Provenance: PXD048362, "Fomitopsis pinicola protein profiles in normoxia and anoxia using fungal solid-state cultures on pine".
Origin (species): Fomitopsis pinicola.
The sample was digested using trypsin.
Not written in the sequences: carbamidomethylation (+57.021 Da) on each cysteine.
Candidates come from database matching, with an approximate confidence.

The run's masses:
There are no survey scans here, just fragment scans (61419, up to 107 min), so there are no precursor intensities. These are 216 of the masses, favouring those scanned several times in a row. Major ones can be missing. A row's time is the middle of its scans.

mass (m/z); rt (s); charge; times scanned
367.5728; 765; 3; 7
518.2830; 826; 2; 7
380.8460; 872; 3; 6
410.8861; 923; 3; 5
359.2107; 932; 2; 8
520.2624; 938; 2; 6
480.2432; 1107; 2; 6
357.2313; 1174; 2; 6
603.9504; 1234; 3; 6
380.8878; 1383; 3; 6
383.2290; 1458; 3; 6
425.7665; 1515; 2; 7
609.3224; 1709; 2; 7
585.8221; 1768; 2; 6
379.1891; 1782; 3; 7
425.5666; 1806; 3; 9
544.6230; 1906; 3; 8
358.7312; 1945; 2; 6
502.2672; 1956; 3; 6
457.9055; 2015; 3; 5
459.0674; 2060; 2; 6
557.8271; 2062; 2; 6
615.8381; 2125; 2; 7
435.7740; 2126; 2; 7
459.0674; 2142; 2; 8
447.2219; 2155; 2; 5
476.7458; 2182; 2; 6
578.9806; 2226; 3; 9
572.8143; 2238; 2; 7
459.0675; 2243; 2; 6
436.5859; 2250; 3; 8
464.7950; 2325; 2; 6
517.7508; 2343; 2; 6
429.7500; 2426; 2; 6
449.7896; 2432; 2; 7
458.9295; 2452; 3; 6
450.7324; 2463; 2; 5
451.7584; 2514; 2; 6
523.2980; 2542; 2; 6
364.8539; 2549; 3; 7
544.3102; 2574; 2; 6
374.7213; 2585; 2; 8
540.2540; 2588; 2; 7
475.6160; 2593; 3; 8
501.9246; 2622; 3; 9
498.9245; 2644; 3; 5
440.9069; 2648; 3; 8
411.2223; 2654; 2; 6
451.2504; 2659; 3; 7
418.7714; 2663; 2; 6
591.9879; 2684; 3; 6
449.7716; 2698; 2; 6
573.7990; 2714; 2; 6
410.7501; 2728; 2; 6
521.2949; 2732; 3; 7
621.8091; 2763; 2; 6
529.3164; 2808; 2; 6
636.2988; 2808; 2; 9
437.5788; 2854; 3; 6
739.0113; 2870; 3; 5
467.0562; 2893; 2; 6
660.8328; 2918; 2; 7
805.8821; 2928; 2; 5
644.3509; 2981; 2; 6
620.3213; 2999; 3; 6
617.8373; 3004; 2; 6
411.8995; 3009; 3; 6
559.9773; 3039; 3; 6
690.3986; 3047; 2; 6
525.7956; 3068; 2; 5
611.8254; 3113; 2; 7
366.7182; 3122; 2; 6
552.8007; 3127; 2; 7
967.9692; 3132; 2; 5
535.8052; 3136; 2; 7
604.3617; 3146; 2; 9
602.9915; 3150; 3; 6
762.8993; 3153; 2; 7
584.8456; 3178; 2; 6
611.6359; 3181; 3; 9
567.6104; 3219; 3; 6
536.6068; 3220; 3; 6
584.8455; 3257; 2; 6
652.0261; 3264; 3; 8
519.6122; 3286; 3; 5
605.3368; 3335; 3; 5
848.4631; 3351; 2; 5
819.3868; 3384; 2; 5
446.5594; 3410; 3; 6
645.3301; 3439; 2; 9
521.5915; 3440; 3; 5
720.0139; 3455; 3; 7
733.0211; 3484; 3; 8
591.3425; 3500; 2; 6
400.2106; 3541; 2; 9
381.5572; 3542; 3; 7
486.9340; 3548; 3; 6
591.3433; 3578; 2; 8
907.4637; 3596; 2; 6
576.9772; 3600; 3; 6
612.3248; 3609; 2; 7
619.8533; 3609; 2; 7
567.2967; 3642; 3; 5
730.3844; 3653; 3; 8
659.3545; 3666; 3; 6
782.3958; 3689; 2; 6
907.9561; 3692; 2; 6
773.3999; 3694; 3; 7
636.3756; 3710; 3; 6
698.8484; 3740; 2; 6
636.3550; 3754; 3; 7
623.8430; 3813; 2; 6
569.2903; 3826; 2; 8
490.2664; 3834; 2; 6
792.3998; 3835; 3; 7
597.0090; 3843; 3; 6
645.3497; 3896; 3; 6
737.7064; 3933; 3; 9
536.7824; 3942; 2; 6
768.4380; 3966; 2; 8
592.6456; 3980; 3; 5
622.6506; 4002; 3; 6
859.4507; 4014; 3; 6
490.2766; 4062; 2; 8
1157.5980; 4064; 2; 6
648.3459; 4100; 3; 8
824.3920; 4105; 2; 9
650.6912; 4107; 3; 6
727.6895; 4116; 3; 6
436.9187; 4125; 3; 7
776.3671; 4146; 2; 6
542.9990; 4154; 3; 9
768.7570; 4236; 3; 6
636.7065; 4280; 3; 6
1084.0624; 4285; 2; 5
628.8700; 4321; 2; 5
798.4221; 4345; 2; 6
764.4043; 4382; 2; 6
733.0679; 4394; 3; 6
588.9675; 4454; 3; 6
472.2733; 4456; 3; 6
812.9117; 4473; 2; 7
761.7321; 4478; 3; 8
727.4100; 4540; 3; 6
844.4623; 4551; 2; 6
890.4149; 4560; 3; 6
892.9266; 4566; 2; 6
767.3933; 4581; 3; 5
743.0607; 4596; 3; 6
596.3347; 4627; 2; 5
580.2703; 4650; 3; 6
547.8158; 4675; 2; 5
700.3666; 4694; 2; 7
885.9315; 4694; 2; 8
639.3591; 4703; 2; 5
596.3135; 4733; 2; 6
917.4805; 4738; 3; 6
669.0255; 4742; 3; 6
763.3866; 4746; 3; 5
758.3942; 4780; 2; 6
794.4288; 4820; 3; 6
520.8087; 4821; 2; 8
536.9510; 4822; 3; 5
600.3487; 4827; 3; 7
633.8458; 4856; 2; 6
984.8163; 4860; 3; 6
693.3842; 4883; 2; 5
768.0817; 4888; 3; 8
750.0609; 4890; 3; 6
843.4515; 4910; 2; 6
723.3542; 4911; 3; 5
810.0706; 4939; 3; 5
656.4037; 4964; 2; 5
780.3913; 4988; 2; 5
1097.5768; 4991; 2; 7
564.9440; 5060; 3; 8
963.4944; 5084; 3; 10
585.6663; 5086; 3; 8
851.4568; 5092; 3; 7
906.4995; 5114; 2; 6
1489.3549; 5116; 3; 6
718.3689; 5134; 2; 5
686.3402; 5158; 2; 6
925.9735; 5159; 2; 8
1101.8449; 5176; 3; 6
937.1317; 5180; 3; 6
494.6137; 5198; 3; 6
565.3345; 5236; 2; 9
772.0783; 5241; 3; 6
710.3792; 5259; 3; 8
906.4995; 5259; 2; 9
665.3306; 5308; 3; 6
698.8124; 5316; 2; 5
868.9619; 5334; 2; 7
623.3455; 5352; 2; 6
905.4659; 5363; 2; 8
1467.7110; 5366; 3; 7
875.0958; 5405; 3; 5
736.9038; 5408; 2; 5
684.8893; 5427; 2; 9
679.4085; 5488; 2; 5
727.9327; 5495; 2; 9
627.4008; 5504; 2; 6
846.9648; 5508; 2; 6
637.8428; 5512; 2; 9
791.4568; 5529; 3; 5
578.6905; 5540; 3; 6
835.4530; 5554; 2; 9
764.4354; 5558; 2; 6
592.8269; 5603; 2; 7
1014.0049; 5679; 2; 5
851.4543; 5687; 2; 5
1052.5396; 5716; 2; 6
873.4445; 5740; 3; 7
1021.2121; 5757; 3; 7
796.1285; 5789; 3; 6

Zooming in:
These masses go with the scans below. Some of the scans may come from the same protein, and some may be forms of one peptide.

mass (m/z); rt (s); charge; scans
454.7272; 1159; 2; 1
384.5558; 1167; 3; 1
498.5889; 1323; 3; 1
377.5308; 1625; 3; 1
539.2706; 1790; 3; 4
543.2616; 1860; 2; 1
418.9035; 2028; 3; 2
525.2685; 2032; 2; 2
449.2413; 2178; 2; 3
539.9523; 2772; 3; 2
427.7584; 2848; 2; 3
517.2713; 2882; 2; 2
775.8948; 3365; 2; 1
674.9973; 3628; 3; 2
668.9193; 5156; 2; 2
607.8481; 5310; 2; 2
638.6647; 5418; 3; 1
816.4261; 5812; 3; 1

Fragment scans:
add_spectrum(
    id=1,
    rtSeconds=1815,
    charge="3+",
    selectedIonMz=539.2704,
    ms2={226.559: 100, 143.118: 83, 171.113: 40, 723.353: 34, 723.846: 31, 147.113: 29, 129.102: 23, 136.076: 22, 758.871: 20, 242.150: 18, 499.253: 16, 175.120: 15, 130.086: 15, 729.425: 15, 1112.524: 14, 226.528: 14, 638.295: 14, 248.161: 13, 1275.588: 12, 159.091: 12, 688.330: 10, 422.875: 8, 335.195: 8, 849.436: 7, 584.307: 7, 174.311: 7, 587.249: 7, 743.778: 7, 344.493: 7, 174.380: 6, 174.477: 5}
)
Candidates:
  VAAVYDDRVEYSTK [0.99]
Protein: FAD/NAD-binding domain-containing protein (FOMPIDRAFT_97467, S8F070, Fomitopsis schrenkii)
Peaks accounted for:
mz,ion
147.113,y1
248.161,y2
335.195,y3
499.253,y8^2
1112.524,y9
1275.588,y10
638.295,y10^2
723.353,y12^2
758.871,y13^2
171.113,b2
242.150,b3
129.102,y1-18
130.086,y1-17
143.118,a2
136.076,imm(Y)

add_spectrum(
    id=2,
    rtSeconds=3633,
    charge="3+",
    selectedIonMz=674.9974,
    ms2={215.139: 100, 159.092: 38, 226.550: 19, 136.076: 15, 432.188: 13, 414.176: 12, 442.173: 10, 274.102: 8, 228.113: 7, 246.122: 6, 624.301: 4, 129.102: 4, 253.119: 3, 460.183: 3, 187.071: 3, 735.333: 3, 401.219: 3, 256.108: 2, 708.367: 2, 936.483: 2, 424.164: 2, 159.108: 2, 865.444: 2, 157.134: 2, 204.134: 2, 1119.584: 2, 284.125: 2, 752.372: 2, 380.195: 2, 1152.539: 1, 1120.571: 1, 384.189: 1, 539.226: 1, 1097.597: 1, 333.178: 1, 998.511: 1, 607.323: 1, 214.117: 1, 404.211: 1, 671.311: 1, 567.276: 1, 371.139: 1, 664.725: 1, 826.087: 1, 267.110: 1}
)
Candidates:
  EHILNTYSEAIQGYAEGK [0.90]
Protein: FAD/NAD-binding domain-containing protein (FOMPIDRAFT_97467, S8F070, Fomitopsis schrenkii)
Peaks accounted for:
mz,ion
204.134,y2
333.178,y3
404.211,y4
567.276,y5
624.301,y6
752.372,y7
865.444,y8
936.483,y9
1152.539,y11
267.110,b2
380.195,b3
607.323,b5
708.367,b6
129.102,y1-18
735.333,y7-17
136.076,imm(Y)

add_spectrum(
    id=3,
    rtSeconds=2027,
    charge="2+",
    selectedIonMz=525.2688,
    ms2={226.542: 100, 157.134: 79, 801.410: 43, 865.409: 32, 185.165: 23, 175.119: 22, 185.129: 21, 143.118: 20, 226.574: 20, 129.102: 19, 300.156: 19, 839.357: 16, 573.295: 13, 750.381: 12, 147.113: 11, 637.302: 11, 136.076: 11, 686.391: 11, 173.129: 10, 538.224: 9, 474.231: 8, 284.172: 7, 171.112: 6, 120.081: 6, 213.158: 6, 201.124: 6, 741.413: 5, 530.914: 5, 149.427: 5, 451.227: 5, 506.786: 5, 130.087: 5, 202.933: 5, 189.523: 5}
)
Candidates:
  AIDLVM[+15.9949]SER [0.99]
Protein: FAD/NAD-binding domain-containing protein (FOMPIDRAFT_97467, S8F070, Fomitopsis schrenkii)
Peaks accounted for:
mz,ion
175.119,y1
538.224,y4
637.302,y5
750.381,y6
865.409,y7
185.129,b2
300.156,b3
474.231,y4-64
801.410,y7-64
157.134,a2

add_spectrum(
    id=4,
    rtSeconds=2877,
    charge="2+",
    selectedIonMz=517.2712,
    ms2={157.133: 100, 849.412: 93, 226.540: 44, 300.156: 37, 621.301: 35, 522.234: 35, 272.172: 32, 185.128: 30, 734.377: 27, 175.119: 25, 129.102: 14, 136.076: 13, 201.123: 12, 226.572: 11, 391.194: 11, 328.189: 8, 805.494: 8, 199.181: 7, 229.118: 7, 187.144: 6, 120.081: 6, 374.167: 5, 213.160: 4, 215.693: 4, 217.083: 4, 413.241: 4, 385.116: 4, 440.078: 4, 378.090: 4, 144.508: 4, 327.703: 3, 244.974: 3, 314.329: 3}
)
Relative to scan 3, this peptide measures about 16.00 Da lighter. Shared peaks include scan 3's b2, b3 and y1. Shifted by that mass: that scan's y4 to 522.234, y5 to 621.301, y7 to 849.412.
Candidates:
  AIDLVMSER [0.99]
Protein: FAD/NAD-binding domain-containing protein (FOMPIDRAFT_97467, S8F070, Fomitopsis schrenkii)
Peaks accounted for:
mz,ion
175.119,y1
391.194,y3
522.234,y4
621.301,y5
849.412,y7
185.128,b2
300.156,b3
413.241,b4
374.167,y3-17
157.133,a2
201.123,int ID-28
213.160,int LV
217.083,int SE
229.118,int ID
328.189,int DLV

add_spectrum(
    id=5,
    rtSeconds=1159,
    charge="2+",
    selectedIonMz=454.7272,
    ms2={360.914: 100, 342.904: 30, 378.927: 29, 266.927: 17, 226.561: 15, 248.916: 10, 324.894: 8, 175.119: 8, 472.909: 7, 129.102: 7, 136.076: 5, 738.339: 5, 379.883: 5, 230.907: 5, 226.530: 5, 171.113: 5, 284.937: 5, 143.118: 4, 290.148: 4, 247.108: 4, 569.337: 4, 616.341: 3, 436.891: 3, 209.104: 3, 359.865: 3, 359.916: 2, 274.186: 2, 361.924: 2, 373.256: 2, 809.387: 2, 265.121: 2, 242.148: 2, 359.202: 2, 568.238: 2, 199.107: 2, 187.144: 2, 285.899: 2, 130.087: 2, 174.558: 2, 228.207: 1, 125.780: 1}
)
Relative to scan 1, the neutral mass is about 707.35 Da lighter. The peaks in common include that scan's b2 and b3. Moved by the same mass: that scan's y10 to 568.238 (y4 here).
Candidates:
  VAAVYDDR [0.90]
Protein: FAD/NAD-binding domain-containing protein (FOMPIDRAFT_97467, S8F070, Fomitopsis schrenkii)
Peaks accounted for:
mz,ion
175.119,y1
290.148,y2
568.238,y4
738.339,y6
809.387,y7
171.113,b2
242.148,b3
143.118,a2
136.076,imm(Y)

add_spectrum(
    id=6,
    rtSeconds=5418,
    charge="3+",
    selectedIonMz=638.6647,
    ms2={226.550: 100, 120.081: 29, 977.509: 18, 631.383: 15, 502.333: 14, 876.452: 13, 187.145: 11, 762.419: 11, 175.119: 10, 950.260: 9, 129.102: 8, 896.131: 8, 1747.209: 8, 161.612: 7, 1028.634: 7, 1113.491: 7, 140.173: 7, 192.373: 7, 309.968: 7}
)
Candidates:
  SKEFQAFVTNMETLIR [0.90]
Protein: phosphoserine transaminase (FOMPIDRAFT_1126374, S8E013, Fomitopsis schrenkii)
Peaks accounted for:
mz,ion
175.119,y1
502.333,y4
631.383,y5
762.419,y6
876.452,y7
977.509,y8
120.081,imm(F)

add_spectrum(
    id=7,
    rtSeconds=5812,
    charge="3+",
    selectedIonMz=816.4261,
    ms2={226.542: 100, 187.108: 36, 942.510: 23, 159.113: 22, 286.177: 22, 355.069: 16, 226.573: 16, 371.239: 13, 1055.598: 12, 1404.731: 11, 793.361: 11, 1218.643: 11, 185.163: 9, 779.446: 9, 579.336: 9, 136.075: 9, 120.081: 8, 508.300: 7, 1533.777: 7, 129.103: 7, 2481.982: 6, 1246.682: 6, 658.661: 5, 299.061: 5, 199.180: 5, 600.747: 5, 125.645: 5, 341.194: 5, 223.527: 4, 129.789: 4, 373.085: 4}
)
Candidates:
  SVVLGDLTEEWYLYSIAHPVR [0.99]
Protein: Carboxylic ester hydrolase (FOMPIDRAFT_1131047, S8DU50, Fomitopsis schrenkii)
Peaks accounted for:
mz,ion
371.239,y3
508.300,y4
579.336,y5
779.446,y7
942.510,y8
1055.598,y9
1218.643,y10
1404.731,y11
1533.777,y12
187.108,b2
286.177,b3
159.113,a2
136.075,imm(Y)

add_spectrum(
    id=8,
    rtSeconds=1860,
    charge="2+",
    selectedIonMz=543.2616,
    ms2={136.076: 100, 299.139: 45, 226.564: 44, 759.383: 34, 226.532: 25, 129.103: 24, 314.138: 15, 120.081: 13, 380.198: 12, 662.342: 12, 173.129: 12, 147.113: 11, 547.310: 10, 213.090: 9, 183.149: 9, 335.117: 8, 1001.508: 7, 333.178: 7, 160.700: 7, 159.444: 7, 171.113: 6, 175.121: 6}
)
Candidates:
  YYPDTIADK [0.95]
Protein: Carboxylic ester hydrolase (FOMPIDRAFT_1131047, S8DU50, Fomitopsis schrenkii)
Peaks accounted for:
mz,ion
147.113,y1
333.178,y3
547.310,y5
662.342,y6
759.383,y7
380.198,y7^2
129.103,y1-18
299.139,a2
136.076,imm(Y)

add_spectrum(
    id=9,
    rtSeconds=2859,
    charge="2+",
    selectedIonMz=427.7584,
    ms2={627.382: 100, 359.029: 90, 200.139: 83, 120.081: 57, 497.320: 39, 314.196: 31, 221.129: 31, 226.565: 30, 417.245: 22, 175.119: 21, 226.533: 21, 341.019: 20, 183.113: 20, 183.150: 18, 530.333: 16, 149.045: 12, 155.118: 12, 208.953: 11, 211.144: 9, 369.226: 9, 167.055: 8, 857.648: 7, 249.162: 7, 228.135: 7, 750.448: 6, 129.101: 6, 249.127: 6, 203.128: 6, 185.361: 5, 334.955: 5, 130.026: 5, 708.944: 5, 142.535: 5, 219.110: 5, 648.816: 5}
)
Candidates:
  NLPILER [0.55]
Protein: FAD/NAD-binding domain-containing protein (FOMPIDRAFT_97467, S8F070, Fomitopsis schrenkii), if the peptide is right
Peaks accounted for:
mz,ion
175.119,y1
417.245,y3
530.333,y4
627.382,y5
314.196,y5^2
228.135,b2
200.139,a2

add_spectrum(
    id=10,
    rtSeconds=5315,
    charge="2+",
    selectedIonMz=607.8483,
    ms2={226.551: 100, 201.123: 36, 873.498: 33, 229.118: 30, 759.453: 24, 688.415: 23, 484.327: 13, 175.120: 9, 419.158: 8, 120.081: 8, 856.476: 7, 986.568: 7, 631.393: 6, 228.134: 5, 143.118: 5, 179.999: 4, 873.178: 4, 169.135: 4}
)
Candidates:
  DLLNAGFPVLR [0.99]
Protein: Carboxylic ester hydrolase (FOMPIDRAFT_1131047, S8DU50, Fomitopsis schrenkii)
Peaks accounted for:
mz,ion
175.120,y1
484.327,y4
631.393,y5
688.415,y6
759.453,y7
873.498,y8
986.568,y9
229.118,b2
856.476,y8-17
201.123,a2
228.134,int LN
120.081,imm(F)

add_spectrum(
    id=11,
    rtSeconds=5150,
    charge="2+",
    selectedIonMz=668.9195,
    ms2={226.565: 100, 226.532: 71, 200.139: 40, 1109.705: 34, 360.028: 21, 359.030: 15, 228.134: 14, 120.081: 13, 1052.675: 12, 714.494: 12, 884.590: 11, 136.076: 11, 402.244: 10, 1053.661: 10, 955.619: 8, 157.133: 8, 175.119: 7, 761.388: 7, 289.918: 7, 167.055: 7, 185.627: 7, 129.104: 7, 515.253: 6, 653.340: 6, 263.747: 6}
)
Candidates:
  NIGPAGLTILIVR [0.99]
Protein: phosphoserine transaminase (FOMPIDRAFT_1126374, S8E013, Fomitopsis schrenkii)
Peaks accounted for:
mz,ion
175.119,y1
714.494,y6
884.590,y8
955.619,y9
1052.675,y10
1109.705,y11
228.134,b2
200.139,a2

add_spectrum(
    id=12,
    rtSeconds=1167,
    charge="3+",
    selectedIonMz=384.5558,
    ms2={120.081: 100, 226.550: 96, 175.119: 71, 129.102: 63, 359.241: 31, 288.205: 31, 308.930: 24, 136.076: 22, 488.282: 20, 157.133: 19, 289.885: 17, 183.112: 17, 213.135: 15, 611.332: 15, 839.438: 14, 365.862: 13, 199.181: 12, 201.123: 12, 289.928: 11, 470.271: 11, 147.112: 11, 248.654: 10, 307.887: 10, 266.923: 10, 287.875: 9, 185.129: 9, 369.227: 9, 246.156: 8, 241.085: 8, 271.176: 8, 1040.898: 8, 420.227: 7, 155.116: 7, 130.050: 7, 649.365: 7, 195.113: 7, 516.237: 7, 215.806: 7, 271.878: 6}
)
Candidates:
  KAIEVDAHLR [0.99]
Protein: FAD/NAD-binding domain-containing protein (FOMPIDRAFT_97467, S8F070, Fomitopsis schrenkii)
Peaks accounted for:
mz,ion
175.119,y1
288.205,y2
213.135,y3^2
248.654,y4^2
611.332,y5
839.438,y7
420.227,y7^2
271.176,b5^2
183.112,b2-17

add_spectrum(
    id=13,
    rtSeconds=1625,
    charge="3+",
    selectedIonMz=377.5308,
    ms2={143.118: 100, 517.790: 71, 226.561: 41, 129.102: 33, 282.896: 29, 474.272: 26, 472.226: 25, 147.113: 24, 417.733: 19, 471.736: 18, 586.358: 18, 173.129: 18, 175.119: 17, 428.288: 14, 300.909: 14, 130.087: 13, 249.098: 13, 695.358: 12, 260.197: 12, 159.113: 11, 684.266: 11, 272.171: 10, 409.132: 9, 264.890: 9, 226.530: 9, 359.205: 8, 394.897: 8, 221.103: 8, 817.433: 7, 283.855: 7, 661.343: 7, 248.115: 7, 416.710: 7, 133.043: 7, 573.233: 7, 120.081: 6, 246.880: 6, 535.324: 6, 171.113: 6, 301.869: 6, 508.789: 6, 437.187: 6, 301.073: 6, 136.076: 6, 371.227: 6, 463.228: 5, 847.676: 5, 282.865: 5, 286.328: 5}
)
Candidates:
  GLQHCFQLK [0.99]
Protein: FAD/NAD-binding domain-containing protein (FOMPIDRAFT_97467, S8F070, Fomitopsis schrenkii)
Peaks accounted for:
mz,ion
147.113,y1
260.197,y2
535.324,y4
695.358,y5
416.710,y6^2
171.113,b2
129.102,y1-18
130.087,y1-17
371.227,y3-17
472.226,y7-17^2
143.118,a2
120.081,imm(F)
133.043,imm(C(cam))

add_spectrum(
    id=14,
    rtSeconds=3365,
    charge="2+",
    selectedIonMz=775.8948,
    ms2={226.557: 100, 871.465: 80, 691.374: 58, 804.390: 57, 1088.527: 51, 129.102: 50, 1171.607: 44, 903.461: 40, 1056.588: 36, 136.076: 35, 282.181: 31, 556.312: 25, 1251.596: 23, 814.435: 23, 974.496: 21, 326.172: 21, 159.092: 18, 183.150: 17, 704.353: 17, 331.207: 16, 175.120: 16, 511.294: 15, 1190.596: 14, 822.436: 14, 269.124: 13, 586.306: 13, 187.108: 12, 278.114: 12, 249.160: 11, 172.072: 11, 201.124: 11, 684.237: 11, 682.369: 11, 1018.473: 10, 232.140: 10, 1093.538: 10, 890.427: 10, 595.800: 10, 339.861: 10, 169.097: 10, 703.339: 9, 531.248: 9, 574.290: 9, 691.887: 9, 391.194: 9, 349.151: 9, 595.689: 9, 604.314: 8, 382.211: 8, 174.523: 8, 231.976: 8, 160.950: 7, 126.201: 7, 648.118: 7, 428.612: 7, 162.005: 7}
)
Candidates:
  VSLYNAVTEQDVGR [0.99]
Protein: phosphoserine transaminase (FOMPIDRAFT_1126374, S8E013, Fomitopsis schrenkii)
Peaks accounted for:
mz,ion
175.120,y1
232.140,y2
331.207,y3
574.290,y5
703.339,y6
804.390,y7
903.461,y8
974.496,y9
1088.527,y10
1251.596,y11
187.108,b2
169.097,b2-18
282.181,b3-18
349.151,int YNA
136.076,imm(Y)

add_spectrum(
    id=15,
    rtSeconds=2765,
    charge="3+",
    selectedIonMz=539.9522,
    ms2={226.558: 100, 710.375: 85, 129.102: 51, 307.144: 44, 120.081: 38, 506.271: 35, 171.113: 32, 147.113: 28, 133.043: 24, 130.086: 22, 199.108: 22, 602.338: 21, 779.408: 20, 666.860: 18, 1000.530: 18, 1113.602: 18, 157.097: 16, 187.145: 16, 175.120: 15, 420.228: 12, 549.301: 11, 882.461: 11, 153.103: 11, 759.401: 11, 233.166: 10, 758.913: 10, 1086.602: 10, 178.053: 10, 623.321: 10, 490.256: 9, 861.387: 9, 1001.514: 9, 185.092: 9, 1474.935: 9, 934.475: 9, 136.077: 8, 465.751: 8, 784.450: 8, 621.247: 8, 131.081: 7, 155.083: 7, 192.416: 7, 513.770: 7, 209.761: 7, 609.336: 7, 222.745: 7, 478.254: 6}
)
Candidates:
  TPSELRPQFAALCK [0.99]
Protein: Carboxylic ester hydrolase (FOMPIDRAFT_1131047, S8DU50, Fomitopsis schrenkii)
Peaks accounted for:
mz,ion
147.113,y1
307.144,y2
420.228,y3
934.475,y8
602.338,y10^2
666.860,y11^2
710.375,y12^2
506.271,y13^3
199.108,b2
129.102,y1-18
130.086,y1-17
171.113,a2
120.081,imm(F)
133.043,imm(C(cam))

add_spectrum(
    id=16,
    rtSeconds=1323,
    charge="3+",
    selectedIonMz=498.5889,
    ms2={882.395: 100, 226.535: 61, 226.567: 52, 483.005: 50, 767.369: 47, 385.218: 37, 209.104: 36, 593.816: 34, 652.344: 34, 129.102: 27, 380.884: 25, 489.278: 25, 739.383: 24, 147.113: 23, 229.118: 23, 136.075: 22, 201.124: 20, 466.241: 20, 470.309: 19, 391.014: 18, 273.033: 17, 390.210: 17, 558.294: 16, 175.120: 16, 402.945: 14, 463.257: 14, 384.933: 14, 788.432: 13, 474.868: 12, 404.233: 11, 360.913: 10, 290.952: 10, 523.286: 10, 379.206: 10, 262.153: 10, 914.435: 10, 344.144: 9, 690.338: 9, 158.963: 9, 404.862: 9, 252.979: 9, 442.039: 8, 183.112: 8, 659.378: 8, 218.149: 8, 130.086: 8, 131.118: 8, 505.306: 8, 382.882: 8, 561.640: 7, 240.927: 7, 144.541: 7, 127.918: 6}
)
Candidates: unknown
A peptide near this m/z would explain some peaks: IDDYVQSR (2+), giving y1 175.120, b2 229.118, y2 262.153, b3 344.144, y3 390.210, y4 489.278, y5 652.344, y6 767.369, y7 882.395

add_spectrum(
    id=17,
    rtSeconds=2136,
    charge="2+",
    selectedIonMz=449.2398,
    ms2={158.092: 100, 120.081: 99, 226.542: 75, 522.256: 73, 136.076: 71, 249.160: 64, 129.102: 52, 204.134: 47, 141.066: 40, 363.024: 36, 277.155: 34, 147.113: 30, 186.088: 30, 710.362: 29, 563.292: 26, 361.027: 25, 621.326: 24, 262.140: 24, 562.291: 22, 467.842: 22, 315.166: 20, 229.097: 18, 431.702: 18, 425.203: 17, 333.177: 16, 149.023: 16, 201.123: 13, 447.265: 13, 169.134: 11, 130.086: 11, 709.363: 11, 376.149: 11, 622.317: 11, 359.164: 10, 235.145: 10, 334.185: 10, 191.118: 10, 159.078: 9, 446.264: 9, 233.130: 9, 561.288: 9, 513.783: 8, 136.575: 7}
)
Candidates:
  IYVPYDK [0.99]
Protein: FAD/NAD-binding domain-containing protein (FOMPIDRAFT_97467, S8F070, Fomitopsis schrenkii)
Peaks accounted for:
mz,ion
147.113,y1
262.140,y2
425.203,y3
522.256,y4
621.326,y5
277.155,b2
129.102,y1-18
130.086,y1-17
249.160,a2
376.149,int PYD
136.076,imm(Y)

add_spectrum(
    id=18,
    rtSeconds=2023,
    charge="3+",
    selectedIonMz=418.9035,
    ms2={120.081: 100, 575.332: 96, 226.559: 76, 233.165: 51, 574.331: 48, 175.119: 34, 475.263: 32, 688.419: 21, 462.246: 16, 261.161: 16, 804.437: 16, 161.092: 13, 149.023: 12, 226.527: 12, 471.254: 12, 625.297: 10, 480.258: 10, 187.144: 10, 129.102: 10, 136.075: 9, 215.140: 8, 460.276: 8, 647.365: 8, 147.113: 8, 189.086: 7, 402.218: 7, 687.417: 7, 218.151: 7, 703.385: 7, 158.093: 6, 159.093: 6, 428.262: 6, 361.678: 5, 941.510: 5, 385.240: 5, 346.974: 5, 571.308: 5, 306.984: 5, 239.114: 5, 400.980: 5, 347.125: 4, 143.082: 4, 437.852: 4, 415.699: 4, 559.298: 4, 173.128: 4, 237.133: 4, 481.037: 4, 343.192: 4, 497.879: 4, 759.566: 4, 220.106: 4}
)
Candidates:
  ITVHTQFGPVR [0.99]
Protein: Carboxylic ester hydrolase (FOMPIDRAFT_1131047, S8DU50, Fomitopsis schrenkii)
Peaks accounted for:
mz,ion
175.119,y1
428.262,y4
575.332,y5
703.385,y6
804.437,y7
941.510,y8
471.254,y8^2
571.308,y10^2
215.140,b2
158.093,y1-17
462.246,y8-18^2
187.144,a2
237.133,int VH
239.114,int HT
120.081,imm(F)

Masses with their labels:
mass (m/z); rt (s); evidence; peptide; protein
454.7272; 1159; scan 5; VAAVYDDR; FAD/NAD-binding domain-containing protein (S8F070)
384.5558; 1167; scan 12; KAIEVDAHLR; FAD/NAD-binding domain-containing protein (S8F070)
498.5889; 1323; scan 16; unknown; -
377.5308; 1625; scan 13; GLQHCFQLK; FAD/NAD-binding domain-containing protein (S8F070)
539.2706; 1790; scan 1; VAAVYDDRVEYSTK; FAD/NAD-binding domain-containing protein (S8F070)
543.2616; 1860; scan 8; YYPDTIADK; Carboxylic ester hydrolase (S8DU50)
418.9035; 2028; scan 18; ITVHTQFGPVR; Carboxylic ester hydrolase (S8DU50)
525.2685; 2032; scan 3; AIDLVM[+15.9949]SER; FAD/NAD-binding domain-containing protein (S8F070)
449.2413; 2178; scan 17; IYVPYDK; FAD/NAD-binding domain-containing protein (S8F070)
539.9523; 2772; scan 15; TPSELRPQFAALCK; Carboxylic ester hydrolase (S8DU50)
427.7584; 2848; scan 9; NLPILER (uncertain); FAD/NAD-binding domain-containing protein (S8F070), if the peptide is right
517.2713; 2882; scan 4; AIDLVMSER; FAD/NAD-binding domain-containing protein (S8F070)
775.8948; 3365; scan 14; VSLYNAVTEQDVGR; phosphoserine transaminase (S8E013)
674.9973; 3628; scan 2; EHILNTYSEAIQGYAEGK; FAD/NAD-binding domain-containing protein (S8F070)
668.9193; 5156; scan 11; NIGPAGLTILIVR; phosphoserine transaminase (S8E013)
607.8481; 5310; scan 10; DLLNAGFPVLR; Carboxylic ester hydrolase (S8DU50)
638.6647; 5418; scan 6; SKEFQAFVTNMETLIR; phosphoserine transaminase (S8E013)
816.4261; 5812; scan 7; SVVLGDLTEEWYLYSIAHPVR; Carboxylic ester hydrolase (S8DU50)

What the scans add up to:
- Scans 1, 2, 3, 4, 5, 12, 13 and 17: 7 peptides of FAD/NAD-binding domain-containing protein (FOMPIDRAFT_97467, S8F070, Fomitopsis schrenkii). These scans cover residues 230-238, 254-260, 276-284, 364-381, 395-408 and 450-459 of its 675 residues. Scan 9 may belong here too.
- Scans 6, 11 and 14: 3 peptides of phosphoserine transaminase (FOMPIDRAFT_1126374, S8E013, Fomitopsis schrenkii). These scans cover residues 47-62, 233-245 and 380-393 of its 407 residues.
- Scans 7, 8, 10, 15 and 18: 5 peptides of Carboxylic ester hydrolase (FOMPIDRAFT_1131047, S8DU50, Fomitopsis schrenkii). These scans cover residues 17-27, 250-263, 337-357, 369-377 and 417-427 of its 533 residues.